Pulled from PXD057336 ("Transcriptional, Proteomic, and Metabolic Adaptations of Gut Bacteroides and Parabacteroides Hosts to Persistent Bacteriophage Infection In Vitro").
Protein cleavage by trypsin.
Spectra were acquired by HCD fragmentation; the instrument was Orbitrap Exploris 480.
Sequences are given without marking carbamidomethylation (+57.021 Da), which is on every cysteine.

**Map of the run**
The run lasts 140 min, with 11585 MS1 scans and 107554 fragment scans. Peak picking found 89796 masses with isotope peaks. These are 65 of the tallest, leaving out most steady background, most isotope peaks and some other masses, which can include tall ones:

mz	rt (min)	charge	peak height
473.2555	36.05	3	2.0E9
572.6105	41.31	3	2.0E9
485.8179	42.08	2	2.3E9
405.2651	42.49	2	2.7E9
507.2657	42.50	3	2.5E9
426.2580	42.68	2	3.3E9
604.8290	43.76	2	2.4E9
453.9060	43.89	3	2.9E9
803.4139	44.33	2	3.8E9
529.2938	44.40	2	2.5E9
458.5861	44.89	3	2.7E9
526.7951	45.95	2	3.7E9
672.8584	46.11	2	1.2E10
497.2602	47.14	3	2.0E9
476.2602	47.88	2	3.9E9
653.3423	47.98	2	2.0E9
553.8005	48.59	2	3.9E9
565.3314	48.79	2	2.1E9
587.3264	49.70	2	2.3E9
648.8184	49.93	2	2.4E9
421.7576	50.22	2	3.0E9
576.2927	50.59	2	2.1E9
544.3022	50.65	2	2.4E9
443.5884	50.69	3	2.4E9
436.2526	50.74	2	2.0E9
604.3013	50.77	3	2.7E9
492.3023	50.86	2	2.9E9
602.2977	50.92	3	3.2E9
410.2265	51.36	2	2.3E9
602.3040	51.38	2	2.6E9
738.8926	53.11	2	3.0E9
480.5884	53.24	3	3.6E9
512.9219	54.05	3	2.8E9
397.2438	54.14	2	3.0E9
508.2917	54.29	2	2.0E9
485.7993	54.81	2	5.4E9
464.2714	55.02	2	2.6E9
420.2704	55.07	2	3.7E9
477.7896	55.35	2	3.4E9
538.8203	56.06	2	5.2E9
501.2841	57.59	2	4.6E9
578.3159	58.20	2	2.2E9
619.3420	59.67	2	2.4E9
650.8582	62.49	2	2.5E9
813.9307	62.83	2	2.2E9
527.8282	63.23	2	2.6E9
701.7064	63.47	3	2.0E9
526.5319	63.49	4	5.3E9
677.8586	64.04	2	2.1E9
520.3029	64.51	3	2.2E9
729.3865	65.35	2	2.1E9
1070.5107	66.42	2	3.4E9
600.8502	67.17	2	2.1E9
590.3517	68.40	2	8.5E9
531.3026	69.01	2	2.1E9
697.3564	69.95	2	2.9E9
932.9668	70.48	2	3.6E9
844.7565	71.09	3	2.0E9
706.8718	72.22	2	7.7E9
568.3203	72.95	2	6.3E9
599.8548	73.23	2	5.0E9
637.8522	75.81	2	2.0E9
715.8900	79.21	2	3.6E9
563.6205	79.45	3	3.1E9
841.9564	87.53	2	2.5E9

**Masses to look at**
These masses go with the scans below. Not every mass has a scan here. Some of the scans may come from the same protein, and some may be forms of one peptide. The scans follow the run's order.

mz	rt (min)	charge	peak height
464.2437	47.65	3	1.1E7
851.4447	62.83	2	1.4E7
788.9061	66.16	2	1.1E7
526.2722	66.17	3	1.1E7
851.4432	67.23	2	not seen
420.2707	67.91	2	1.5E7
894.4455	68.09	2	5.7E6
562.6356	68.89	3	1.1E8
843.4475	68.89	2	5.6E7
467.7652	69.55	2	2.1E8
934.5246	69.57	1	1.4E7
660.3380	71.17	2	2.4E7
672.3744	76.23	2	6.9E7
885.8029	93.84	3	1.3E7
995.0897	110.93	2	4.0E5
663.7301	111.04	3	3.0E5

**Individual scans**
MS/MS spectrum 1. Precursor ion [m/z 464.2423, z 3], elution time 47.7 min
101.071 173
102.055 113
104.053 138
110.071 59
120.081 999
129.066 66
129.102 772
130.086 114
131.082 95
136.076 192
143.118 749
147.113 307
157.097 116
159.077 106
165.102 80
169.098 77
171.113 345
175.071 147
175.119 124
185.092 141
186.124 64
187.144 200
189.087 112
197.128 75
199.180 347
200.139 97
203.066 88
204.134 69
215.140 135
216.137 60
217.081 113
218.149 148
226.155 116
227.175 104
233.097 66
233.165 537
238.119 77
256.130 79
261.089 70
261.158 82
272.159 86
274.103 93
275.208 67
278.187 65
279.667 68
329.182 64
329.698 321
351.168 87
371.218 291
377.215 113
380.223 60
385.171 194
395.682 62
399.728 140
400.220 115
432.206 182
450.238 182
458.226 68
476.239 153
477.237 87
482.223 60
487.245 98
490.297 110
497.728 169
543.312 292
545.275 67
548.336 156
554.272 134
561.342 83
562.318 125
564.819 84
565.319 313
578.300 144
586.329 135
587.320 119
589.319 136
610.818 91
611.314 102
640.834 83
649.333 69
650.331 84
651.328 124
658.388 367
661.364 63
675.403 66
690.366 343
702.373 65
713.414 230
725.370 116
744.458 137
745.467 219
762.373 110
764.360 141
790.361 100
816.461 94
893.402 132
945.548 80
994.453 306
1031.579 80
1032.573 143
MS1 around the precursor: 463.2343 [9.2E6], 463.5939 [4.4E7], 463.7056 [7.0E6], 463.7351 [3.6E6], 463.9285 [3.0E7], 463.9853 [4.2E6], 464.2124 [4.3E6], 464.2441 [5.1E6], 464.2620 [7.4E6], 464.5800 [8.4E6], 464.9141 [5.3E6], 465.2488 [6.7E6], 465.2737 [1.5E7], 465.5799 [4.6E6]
Shortlist:
1. AVLLTEDEMNKK: highly likely
From: tRNA threonylcarbamoyladenosine dehydratase (tcdA, A0A6N2X6U6, Bacteroides intestinalis)
Ion assignments: 129.102: y1-H2O, 143.118: a2, 171.113: b2, 147.113: y1, 994.453: y8, 497.728: y8++, 764.360: y6, 104.053: immonium M, 554.272: y9++, 893.402: y7, 130.086: y1-NH3, 102.055: immonium E, 611.314: y10++ iso1, 610.818: y10++, 649.333: y5, 275.208: y2

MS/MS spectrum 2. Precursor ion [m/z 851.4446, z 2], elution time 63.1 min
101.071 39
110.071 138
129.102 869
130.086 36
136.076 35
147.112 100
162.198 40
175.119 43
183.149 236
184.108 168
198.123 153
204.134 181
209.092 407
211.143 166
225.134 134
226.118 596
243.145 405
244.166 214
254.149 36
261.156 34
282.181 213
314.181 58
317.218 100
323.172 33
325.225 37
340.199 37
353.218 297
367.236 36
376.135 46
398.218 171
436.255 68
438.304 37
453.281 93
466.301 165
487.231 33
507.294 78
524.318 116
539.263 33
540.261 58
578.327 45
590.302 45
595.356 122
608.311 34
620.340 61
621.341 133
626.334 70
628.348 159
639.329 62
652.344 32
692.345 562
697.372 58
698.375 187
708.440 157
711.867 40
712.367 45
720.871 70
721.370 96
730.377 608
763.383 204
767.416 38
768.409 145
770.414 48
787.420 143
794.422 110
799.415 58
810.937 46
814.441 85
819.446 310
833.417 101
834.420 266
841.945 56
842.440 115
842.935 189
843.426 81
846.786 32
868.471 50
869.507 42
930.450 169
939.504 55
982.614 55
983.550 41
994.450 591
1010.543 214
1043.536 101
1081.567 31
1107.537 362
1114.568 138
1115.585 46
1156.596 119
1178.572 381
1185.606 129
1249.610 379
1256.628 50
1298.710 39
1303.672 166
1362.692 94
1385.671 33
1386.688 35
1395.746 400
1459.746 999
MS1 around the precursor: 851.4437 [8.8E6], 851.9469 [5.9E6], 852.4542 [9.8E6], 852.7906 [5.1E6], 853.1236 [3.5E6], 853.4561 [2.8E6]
Shortlist:
1. NKPIAAICAAPMM(ox)LGK: more likely than not
2. NKPIAAICAAPM(ox)MLGK: less likely
The site of the modification is ambiguous.
From: DJ-1 family protein (DWX27_21460, A0A3E4KY99, Bacteroides intestinalis)
Ion assignments for the first candidate: 1459.746: y14, 129.102: y1-H2O, 730.377: y14++, 226.118: b2-NH3, 994.450: y9, 692.345: y6, 243.145: b2, 1395.746: y14-CH4SO, 1178.572: y11, 1249.610: y12, 1107.537: y10, 819.446: p-CH4SO++, 353.218: int. PIAA, 834.420: y8, 183.149: int. PI-CO, 1010.543: b10, 282.181: int. PIA, 763.383: y7, 842.935: p-NH3++, 698.375: y14-CH4SO++, 204.134: y2, 930.450: y9-CH4SO, 211.143: int. PI, 466.301: int. PIAAI, 628.348: y6-CH4SO, 708.440: b7, 1114.568: y11-CH4SO, 225.134: b2-H2O, 1185.606: y12-CH4SO, 595.356: b6, 524.318: b5, 842.440: p-H2O++, 794.422: y15++, 1043.536: y10-CH4SO, 147.112: y1, 317.218: y3, 1362.692: y13, 453.281: b4, 507.294: b5-NH3, 626.334: int. PIAAIC, 436.255: b4-NH3, 939.504: b9, 868.471: b8, 376.135: int. PMM(ox), 578.327: b6-NH3, 340.199: b3, 130.086: y1-NH3, 323.172: b3-NH3, 1385.671: b13

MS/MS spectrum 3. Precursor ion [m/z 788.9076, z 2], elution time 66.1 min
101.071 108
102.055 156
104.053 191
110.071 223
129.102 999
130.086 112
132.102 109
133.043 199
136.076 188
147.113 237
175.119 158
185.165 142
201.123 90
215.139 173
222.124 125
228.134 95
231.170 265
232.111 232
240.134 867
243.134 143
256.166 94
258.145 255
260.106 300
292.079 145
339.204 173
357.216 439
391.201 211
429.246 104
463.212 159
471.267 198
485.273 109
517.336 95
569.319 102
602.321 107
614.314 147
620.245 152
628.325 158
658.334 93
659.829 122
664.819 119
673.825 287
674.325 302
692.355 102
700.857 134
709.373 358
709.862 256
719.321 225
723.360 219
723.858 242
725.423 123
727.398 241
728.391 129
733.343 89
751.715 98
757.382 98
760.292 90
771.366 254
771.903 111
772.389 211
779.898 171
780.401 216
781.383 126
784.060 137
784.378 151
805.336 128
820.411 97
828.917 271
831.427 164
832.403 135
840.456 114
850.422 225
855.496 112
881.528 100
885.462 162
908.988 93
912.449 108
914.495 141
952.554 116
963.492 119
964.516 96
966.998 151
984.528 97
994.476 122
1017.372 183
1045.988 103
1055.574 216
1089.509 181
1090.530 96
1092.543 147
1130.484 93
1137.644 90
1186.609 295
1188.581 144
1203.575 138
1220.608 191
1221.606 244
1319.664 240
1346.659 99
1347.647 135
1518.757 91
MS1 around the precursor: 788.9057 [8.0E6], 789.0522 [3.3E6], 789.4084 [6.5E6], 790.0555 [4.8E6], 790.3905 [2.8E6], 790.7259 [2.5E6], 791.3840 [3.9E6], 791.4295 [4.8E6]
Shortlist:
1. EKVQELKEAMCVI: almost certain
From: DJ-1 family protein (DWX27_21460, A0A3E4KY99, Bacteroides intestinalis)
Ion assignments: 240.134: b2-H2O, 357.216: b3, 674.325: b11++ iso1, 1186.609: b10, 673.825: b11++, 231.170: y2, 258.145: b2, 1221.606: y10 iso1, 723.858: b12++ iso1, 727.398: b6, 1319.664: y11, 850.422: y7, 723.360: b12++, 1055.574: b9, 780.401: p-NH3++, 391.201: y3, 133.043: immonium C(cam), 104.053: immonium M, 1220.608: y10, 339.204: b3-H2O, 779.898: p-H2O++, 102.055: a1, 614.314: b5, 1092.543: y9, 1203.575: y10-NH3, 832.403: y7-H2O, 963.492: y8, 664.819: b11-H2O++, 855.496: b7, 485.273: b4, 132.102: y1, 101.071: immonium Q, 984.528: b8

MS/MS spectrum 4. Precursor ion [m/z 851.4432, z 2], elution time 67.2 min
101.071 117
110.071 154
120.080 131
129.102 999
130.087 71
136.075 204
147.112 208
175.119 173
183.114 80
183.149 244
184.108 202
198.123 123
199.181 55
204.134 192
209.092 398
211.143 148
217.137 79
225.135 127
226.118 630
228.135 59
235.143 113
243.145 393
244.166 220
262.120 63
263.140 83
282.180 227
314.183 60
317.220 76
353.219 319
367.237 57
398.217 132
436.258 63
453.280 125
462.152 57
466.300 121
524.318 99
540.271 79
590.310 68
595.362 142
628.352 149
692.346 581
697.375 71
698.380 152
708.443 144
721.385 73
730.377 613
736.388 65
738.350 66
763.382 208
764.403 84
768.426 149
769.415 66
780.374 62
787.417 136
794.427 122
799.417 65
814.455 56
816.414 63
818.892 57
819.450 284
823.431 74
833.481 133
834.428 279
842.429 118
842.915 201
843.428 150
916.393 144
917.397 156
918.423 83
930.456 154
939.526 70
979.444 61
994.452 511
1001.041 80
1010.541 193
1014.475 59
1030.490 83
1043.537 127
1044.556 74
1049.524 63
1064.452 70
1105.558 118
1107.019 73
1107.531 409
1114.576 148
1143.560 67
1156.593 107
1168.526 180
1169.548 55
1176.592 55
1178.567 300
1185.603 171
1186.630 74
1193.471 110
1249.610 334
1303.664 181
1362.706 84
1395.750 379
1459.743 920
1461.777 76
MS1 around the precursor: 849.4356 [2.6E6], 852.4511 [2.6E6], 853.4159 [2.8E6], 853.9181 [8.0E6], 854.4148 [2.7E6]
Shortlist:
1. NKPIAAICAAPMM(ox)LGK: more likely than not
2. NKPIAAICAAPM(ox)MLGK: less likely
The site of the modification is ambiguous.
From: DJ-1 family protein (DWX27_21460, A0A3E4KY99, Bacteroides intestinalis)
Ion assignments for the first candidate: 129.102: y1-H2O, 1459.743: y14, 226.118: b2-NH3, 730.377: y14++, 692.346: y6, 994.452: y9, 1107.531: y10, 243.145: b2, 1395.750: y14-CH4SO, 1249.610: y12, 353.219: int. PIAA, 1178.567: y11, 819.450: p-CH4SO++, 834.428: y8, 183.149: int. PI-CO, 282.180: int. PIA, 763.382: y7, 147.112: y1, 1010.541: b10, 204.134: y2, 1185.603: y12-CH4SO, 930.456: y9-CH4SO, 698.380: y14-CH4SO++, 628.352: y6-CH4SO, 211.143: int. PI, 1114.576: y11-CH4SO, 708.443: b7, 595.362: b6, 1043.537: y10-CH4SO, 225.135: b2-H2O, 453.280: b4, 794.427: y15++, 466.300: int. PIAAI, 842.429: p-H2O++, 524.318: b5, 1362.706: y13, 317.220: y3, 130.087: y1-NH3, 436.258: b4-NH3

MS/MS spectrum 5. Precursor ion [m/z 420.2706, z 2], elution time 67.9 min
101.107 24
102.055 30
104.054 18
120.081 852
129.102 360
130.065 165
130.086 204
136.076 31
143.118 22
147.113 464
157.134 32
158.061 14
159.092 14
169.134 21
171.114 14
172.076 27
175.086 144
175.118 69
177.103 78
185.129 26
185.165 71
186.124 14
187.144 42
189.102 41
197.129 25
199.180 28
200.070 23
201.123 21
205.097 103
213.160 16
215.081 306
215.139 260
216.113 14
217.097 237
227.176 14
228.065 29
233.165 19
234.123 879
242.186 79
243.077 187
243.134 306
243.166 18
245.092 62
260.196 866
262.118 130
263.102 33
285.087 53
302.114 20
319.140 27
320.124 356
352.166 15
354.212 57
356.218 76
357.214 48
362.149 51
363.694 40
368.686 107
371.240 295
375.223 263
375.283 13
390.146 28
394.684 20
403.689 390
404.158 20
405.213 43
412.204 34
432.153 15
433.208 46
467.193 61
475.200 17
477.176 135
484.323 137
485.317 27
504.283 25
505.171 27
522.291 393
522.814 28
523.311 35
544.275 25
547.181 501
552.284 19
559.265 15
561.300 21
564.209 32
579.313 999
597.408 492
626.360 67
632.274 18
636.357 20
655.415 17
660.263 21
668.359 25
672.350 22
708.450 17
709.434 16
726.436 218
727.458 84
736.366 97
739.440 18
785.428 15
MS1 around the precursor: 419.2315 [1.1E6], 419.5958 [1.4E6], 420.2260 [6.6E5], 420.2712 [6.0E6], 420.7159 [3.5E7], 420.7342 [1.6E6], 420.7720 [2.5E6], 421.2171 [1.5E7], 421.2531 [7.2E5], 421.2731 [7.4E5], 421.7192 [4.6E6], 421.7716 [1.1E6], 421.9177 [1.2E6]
Shortlist:
1. IELIPVR: highly likely
2. IEIIPVR: less likely
I/L variants: identical fragment masses.
From: DNA repair protein RadA (radA, A0AAQ0LNL3, Bacteroides intestinalis)
Ion assignments for the first candidate: 597.408: y5, 243.134: b2, 371.240: y3, 215.139: a2, 484.323: y4, 356.218: b3, 175.118: y1, 354.212: y3-NH3, 102.055: immonium E
Likely also present: NFGFDLK [z=2] - 147.113: y1, 260.196: y2, 262.118: b2, 319.140: b3, 375.223: y3, 522.291: y4, 579.313: y5

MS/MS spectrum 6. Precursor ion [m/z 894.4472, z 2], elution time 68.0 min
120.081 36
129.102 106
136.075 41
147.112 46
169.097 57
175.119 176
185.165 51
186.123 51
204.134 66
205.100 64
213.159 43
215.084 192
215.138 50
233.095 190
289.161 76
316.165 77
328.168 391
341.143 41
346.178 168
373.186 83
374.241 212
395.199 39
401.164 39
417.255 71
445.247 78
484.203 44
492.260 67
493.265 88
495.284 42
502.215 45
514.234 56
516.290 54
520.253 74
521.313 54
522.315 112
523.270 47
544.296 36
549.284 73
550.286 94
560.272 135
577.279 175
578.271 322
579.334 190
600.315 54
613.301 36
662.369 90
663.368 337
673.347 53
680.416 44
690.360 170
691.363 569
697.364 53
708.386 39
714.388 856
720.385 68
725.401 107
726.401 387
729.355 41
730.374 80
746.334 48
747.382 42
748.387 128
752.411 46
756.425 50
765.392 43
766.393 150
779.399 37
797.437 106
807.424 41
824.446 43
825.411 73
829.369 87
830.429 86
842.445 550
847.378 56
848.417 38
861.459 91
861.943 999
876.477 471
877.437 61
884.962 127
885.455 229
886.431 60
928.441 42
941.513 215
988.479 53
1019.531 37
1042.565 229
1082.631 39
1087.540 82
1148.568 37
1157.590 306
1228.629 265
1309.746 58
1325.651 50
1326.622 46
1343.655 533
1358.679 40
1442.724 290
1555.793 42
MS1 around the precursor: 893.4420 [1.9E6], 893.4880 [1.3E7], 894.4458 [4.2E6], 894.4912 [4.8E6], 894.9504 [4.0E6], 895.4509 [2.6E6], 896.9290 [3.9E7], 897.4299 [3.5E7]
Shortlist:
1. MTIVDADTVQPTNINR: about even
2. MTIVDADTVQPTNLNR: about even
I/L variants: identical fragment masses.
From: tRNA threonylcarbamoyladenosine dehydratase (tcdA, A0A6N2X6U6, Bacteroides intestinalis)
Ion assignments for the first candidate: 714.388: y6, 842.445: y7, 1343.655: y12, 328.168: b3-H2O, 1157.590: y10, 1442.724: y13, 1228.629: y11, 885.455: p-H2O++, 1042.565: y9, 941.513: y8, 215.084: b2-H2O, 233.095: b2, 175.119: y1, 346.178: b3, 560.272: b5, 829.369: b8-H2O, 445.247: b4, 289.161: y2, 825.411: y7-NH3, 417.255: a4, 205.100: a2, 847.378: b8, 600.315: y5-NH3, 516.290: y4, 697.364: y6-NH3, 185.165: int. IV-CO, 215.138: int. TI, 1325.651: y12-H2O, 746.334: b7, 1326.622: y12-NH3, 824.446: y7-H2O, 213.159: int. IV, 928.441: b9-H2O, 1555.793: y14, 401.164: int. VDAD, 613.301: b6-H2O

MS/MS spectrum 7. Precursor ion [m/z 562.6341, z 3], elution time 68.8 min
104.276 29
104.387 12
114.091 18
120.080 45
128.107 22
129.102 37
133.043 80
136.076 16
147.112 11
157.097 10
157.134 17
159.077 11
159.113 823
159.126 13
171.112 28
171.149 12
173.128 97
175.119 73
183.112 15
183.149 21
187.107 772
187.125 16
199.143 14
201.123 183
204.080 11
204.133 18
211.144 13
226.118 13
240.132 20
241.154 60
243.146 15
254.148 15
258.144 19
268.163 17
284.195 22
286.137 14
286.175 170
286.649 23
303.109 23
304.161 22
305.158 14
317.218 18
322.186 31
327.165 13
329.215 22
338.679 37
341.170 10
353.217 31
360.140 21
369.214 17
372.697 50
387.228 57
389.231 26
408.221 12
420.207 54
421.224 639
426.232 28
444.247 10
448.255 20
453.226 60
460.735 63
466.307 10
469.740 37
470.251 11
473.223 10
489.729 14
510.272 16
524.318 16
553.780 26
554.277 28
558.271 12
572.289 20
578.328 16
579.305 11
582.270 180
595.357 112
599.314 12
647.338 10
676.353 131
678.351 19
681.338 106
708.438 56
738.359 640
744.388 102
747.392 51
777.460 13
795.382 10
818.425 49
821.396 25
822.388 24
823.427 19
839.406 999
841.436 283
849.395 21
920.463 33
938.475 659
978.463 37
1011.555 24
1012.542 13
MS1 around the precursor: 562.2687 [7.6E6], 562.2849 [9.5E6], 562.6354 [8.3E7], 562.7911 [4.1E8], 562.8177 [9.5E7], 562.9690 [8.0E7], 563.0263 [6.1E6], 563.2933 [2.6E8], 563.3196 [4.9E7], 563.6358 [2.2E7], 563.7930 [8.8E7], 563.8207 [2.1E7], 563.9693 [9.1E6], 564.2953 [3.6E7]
Shortlist:
1. NKPIAAICAAPMMLGK: almost certain
From: DJ-1 family protein (DWX27_21460, A0A3E4KY99, Bacteroides intestinalis)
Ion assignments: 159.113: y3++, 187.107: y2-NH3, 676.353: y6, 595.357: b6, 133.043: immonium C(cam), 708.438: b7, 747.392: y7, 818.425: y8, 978.463: y9, 338.679: y6++, 129.102: y1-H2O, 322.186: b3-H2O, 353.217: int. PIAA, 426.232: b8-NH3++, 360.140: int. PMM, 240.132: int. AAP, 448.255: y4, 317.218: y3, 204.133: y2, 524.318: b5, 578.328: b6-NH3, 243.146: b2, 254.148: b5-NH3++, 489.729: y9++, 226.118: b2-NH3, 147.112: y1, 470.251: b9++, 579.305: y5, 473.223: int. PMML
Likely also present: SVVTGVEMFR [z=2] - 175.119: y1, 286.175: b3, 444.247: b5, 453.226: y3, 582.270: y4, 681.338: y5, 738.359: y6, 839.406: y7, 938.475: y8

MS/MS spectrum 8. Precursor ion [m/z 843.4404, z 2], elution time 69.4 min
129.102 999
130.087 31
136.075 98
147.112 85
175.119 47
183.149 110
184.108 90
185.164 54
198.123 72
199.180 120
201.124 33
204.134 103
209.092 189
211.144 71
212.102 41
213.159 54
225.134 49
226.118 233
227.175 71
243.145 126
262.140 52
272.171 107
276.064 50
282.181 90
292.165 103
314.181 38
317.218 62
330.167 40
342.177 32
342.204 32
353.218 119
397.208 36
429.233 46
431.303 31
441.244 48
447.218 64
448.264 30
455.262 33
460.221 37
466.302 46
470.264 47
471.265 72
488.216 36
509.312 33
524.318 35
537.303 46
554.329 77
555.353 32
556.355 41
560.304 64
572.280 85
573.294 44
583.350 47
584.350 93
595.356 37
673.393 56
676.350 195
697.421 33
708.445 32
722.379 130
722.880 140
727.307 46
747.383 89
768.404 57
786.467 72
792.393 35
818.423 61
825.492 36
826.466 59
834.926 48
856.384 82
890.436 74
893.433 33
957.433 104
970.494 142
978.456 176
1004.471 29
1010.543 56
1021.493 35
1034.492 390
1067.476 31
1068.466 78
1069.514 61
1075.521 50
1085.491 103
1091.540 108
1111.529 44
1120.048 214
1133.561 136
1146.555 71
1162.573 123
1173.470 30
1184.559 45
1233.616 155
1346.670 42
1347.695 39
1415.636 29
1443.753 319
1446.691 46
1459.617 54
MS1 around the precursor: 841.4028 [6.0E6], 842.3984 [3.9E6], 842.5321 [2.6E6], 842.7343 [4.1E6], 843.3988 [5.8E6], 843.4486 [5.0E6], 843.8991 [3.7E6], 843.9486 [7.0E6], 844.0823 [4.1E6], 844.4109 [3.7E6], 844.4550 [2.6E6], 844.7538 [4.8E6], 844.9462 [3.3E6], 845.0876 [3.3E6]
Same neutral mass as scan 7, at another charge. Recurring here: that scan's y1, y2, y3, y4, y6, y7, y8 and y9.
Shortlist:
1. NKPIAAICAAPMMLGK: highly likely
From: DJ-1 family protein (DWX27_21460, A0A3E4KY99, Bacteroides intestinalis)
Ion assignments: 129.102: y1-H2O, 1443.753: y14, 226.118: b2-NH3, 676.350: y6, 978.456: y9, 1233.616: y12, 722.880: y14++ iso1, 722.379: y14++, 243.145: b2, 1162.573: y11, 353.218: int. PIAA, 1091.540: y10, 204.134: y2, 282.181: int. PIA, 747.383: y7, 147.112: y1, 317.218: y3, 818.423: y8, 1010.543: b10, 225.134: b2-H2O, 834.926: p-NH3++, 466.302: int. PIAAI, 595.356: b6, 524.318: b5, 708.445: b7, 130.087: y1-NH3, 448.264: y4
Likely also present: ILDCVQTGYM(ox)LNDK [z=2] - 227.175: b2, 262.140: y2, 342.204: b3, 856.384: y7, 957.433: y8, 1085.491: y9, 1184.559: y10, 1459.617: y12

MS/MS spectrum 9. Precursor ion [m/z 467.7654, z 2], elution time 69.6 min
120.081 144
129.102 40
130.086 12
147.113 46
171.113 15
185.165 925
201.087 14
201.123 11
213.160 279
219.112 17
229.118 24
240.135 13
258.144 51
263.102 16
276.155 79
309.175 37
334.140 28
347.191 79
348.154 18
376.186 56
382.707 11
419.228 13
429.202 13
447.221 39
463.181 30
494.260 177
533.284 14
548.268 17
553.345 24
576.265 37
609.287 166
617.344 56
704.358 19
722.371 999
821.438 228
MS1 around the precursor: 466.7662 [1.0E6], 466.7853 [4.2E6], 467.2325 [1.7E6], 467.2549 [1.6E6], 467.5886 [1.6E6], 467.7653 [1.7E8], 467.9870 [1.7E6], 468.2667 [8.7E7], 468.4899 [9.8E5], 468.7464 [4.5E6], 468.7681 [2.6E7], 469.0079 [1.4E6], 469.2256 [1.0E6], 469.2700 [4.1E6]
Shortlist:
1. LVLDFAEK: almost certain
From: DJ-1 family protein (DWX27_21460, A0A3E4KY99, Bacteroides intestinalis)
Ion assignments: 722.371: y6, 185.165: a2, 213.160: b2, 821.438: y7, 494.260: y4, 609.287: y5, 120.081: immonium F, 347.191: y3, 276.155: y2, 376.186: int. LDF, 258.144: y2-H2O, 147.113: y1, 129.102: y1-H2O, 447.221: int. LDFA, 463.181: int. DFAE, 334.140: int. DFA, 229.118: int. LD, 704.358: y6-H2O, 348.154: int. FAE, 219.112: int. FA, 263.102: int. DF, 201.087: int. AE, 130.086: y1-NH3, 201.123: int. LD-CO

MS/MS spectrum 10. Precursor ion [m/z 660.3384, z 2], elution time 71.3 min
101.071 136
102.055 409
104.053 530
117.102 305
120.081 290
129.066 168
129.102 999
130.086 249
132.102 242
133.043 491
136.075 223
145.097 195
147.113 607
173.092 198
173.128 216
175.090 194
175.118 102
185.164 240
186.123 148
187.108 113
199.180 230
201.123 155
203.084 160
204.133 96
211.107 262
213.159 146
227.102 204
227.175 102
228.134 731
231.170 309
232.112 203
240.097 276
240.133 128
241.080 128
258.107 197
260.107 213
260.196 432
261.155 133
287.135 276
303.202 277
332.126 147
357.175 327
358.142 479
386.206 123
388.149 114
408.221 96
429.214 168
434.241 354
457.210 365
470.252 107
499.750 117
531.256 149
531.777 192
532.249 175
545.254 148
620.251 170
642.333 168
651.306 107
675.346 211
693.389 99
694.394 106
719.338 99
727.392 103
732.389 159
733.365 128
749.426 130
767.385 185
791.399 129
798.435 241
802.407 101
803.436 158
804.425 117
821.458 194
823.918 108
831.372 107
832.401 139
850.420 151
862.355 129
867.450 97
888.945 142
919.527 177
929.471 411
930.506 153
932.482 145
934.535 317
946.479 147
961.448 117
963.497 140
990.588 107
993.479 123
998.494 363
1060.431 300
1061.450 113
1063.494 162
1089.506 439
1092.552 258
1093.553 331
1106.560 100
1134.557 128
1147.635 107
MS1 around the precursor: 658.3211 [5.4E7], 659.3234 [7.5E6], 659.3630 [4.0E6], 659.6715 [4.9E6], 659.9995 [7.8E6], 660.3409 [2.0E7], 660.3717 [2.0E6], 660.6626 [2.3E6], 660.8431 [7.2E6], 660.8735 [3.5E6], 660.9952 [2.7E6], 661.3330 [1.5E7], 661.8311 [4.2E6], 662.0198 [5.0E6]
Relative to scan 3, this peptide measures about 257.14 Da lighter. The peaks in common include scan 3's y1, y2, y7, y8 and y9. Shifted by that mass: scan 3's b4 to 228.134 (b2 here), b5 to 357.175 (b3 here), b6 to 470.252 (b4 here), b8 to 727.392 (b6 here), b9 to 798.435 (b7 here).
Shortlist:
1. VQELKEAMCVI: almost certain
From: DJ-1 family protein (DWX27_21460, A0A3E4KY99, Bacteroides intestinalis)
Ion assignments: 228.134: b2, 104.053: immonium M, 133.043: immonium C(cam), 1089.506: b9, 929.471: b8, 102.055: immonium E, 1093.553: y9 iso1, 357.175: b3, 231.170: y2, 211.107: b2-NH3, 1092.552: y9, 132.102: y1, 798.435: b7, 850.420: y7, 545.254: b9++, 332.126: int. EAM, 946.479: y8-NH3, 213.159: y2-H2O, 963.497: y8, 832.401: y7-H2O, 101.071: immonium Q, 470.252: b4, 727.392: b6
Likely also present: TANVIQSVVFNK [z=2] - 147.113: y1, 173.092: b2, 261.155: y2, 287.135: b3, 386.206: b4, 408.221: y3, 693.389: y6, 934.535: y8

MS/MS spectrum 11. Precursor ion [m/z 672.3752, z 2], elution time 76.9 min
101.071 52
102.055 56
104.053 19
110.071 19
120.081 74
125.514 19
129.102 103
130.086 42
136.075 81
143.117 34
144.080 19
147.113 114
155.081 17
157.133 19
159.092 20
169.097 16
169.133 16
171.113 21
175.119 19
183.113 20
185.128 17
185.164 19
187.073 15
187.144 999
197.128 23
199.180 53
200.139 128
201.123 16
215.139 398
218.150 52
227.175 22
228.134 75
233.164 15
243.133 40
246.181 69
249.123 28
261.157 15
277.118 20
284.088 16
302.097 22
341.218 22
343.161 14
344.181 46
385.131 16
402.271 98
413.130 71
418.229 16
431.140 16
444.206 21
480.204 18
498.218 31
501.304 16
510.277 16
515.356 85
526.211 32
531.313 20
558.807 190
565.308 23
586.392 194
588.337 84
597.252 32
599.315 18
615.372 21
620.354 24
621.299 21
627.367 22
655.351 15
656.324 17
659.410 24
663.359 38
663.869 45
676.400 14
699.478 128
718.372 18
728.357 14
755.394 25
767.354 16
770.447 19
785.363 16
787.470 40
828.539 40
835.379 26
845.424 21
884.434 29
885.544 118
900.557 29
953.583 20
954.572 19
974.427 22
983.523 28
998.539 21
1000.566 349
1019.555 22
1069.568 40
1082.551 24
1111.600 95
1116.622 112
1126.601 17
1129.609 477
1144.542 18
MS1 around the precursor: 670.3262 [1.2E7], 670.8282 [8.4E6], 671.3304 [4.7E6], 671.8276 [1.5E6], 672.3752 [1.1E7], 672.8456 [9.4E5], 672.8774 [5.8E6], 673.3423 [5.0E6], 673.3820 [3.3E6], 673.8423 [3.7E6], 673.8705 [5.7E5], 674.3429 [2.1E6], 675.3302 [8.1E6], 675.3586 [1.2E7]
Shortlist: unidentified

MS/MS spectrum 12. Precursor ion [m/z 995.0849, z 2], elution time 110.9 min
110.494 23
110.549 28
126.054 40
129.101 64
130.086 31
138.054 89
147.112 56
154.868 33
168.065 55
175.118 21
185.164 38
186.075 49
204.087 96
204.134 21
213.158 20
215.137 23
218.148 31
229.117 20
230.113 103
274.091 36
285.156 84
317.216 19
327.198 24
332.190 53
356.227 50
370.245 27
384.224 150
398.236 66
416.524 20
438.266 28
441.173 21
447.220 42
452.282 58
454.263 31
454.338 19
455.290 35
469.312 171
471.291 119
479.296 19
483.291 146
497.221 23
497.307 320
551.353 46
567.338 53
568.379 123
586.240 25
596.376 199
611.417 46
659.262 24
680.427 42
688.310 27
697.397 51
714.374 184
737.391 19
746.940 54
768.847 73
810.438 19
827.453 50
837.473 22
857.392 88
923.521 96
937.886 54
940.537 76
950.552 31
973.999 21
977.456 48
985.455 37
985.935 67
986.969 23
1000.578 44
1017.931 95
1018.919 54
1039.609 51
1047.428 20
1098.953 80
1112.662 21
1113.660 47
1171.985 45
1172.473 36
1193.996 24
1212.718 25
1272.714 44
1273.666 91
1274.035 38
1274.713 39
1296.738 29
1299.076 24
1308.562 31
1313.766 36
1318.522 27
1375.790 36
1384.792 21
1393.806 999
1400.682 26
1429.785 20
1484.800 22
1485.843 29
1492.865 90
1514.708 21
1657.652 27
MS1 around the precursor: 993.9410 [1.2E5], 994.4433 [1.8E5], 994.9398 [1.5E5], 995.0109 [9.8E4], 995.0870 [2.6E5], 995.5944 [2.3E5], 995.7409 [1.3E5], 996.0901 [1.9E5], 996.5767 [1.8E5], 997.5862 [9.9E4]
Shortlist:
1. VLGGGLVPGSLVLIGGEPGIGK: almost certain
From: DNA repair protein RadA (radA, A0AAQ0LNL3, Bacteroides intestinalis)
Ion assignments: 1393.806: y15, 497.307: b6, 596.376: b7, 714.374: y8, 469.312: a6, 384.224: b5, 568.379: a7, 471.291: y5, 923.521: y10-NH3, 1492.865: y16, 285.156: int. LGGG, 940.537: y10, 129.101: y1-H2O, 147.112: y1, 746.940: y16++, 1039.609: y11, 697.397: y15++, 827.453: y9, 356.227: y4-H2O, 185.164: a2, 1375.790: y15-H2O, 130.086: y1-NH3, 454.263: y5-NH3, 950.552: b11, 1296.738: y14, 327.198: b4, 837.473: b10, 204.134: y2, 213.158: b2, 810.438: y9-NH3, 317.216: y3, 479.296: b6-H2O

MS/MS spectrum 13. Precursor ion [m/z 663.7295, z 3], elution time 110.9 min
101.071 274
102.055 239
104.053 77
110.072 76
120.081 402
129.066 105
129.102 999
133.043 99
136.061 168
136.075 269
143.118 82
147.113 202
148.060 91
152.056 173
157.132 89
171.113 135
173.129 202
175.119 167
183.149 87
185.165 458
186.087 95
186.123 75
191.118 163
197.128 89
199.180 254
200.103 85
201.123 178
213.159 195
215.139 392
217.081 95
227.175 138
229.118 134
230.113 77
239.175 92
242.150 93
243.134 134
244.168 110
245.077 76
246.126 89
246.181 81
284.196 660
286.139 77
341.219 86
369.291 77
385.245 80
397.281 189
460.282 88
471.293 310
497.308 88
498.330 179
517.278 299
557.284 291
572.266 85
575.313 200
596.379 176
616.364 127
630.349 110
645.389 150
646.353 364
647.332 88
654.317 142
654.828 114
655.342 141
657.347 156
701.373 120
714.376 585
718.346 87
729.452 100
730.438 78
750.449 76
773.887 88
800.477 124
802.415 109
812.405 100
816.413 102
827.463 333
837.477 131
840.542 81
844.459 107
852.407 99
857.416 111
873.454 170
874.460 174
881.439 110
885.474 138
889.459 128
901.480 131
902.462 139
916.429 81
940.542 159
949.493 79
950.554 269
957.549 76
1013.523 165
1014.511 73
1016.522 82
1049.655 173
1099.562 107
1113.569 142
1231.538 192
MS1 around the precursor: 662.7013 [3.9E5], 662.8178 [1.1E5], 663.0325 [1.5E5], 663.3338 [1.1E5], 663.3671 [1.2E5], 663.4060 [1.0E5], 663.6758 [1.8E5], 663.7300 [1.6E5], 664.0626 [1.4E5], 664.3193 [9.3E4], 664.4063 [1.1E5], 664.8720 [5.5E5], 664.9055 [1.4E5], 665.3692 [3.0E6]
Same neutral mass as scan 12, in a different charge state and at about the same time. Shared peaks include scan 12's b7, b10, b11, y1, y5, y8, y9 and y10.
Shortlist:
1. VLGGGLVPGSLVLIGGEPGIGK: almost certain
From: DNA repair protein RadA (radA, A0AAQ0LNL3, Bacteroides intestinalis)
Ion assignments: 129.102: y1-H2O, 284.196: int. LIG, 714.376: y8, 185.165: a2, 827.463: y9, 471.293: y5, 950.554: b11, 102.055: immonium E, 147.113: y1, 213.159: b2, 596.379: b7, 940.542: y10, 657.347: y7, 837.477: b10, 497.308: b6, 341.219: int. LIGG, 750.449: b9, 186.123: y2-H2O

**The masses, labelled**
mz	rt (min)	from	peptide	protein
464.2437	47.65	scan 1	AVLLTEDEMNKK	tcdA
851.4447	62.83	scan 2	NKPIAAICAAPMM(ox)LGK (site uncertain)	DJ-1 family protein (A0A3E4KY99)
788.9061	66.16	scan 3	EKVQELKEAMCVI	DJ-1 family protein (A0A3E4KY99)
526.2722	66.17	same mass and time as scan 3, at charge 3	EKVQELKEAMCVI	DJ-1 family protein (A0A3E4KY99)
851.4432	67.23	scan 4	NKPIAAICAAPMM(ox)LGK (site uncertain)	DJ-1 family protein (A0A3E4KY99)
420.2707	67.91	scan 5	IELIPVR	radA
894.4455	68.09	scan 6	MTIVDADTVQPTNINR (I or L uncertain)	tcdA
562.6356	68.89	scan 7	NKPIAAICAAPMMLGK	DJ-1 family protein (A0A3E4KY99)
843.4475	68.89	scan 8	NKPIAAICAAPMMLGK	DJ-1 family protein (A0A3E4KY99)
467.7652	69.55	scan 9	LVLDFAEK	DJ-1 family protein (A0A3E4KY99)
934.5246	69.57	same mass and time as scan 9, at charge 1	LVLDFAEK	DJ-1 family protein (A0A3E4KY99)
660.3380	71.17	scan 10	VQELKEAMCVI	DJ-1 family protein (A0A3E4KY99)
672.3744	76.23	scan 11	unknown	-
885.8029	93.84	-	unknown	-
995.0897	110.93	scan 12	VLGGGLVPGSLVLIGGEPGIGK	radA
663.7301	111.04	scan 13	VLGGGLVPGSLVLIGGEPGIGK	radA

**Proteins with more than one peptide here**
- Scans 1 and 6: 2 peptides of tRNA threonylcarbamoyladenosine dehydratase (tcdA, A0A6N2X6U6, Bacteroides intestinalis). These scans cover residues 49-64 and 200-211 of its 236 residues.
- Scans 2, 3, 4, 7, 8, 9 and 10: 4 peptides of DJ-1 family protein (DWX27_21460, A0A3E4KY99, Bacteroides intestinalis). These scans cover residues 88-111 and 170-182 of its 182 residues.
- Scans 5, 12 and 13: 2 peptides of DNA repair protein RadA (radA, A0AAQ0LNL3, Bacteroides intestinalis). These scans cover residues 82-103 and 438-444 of its 455 residues.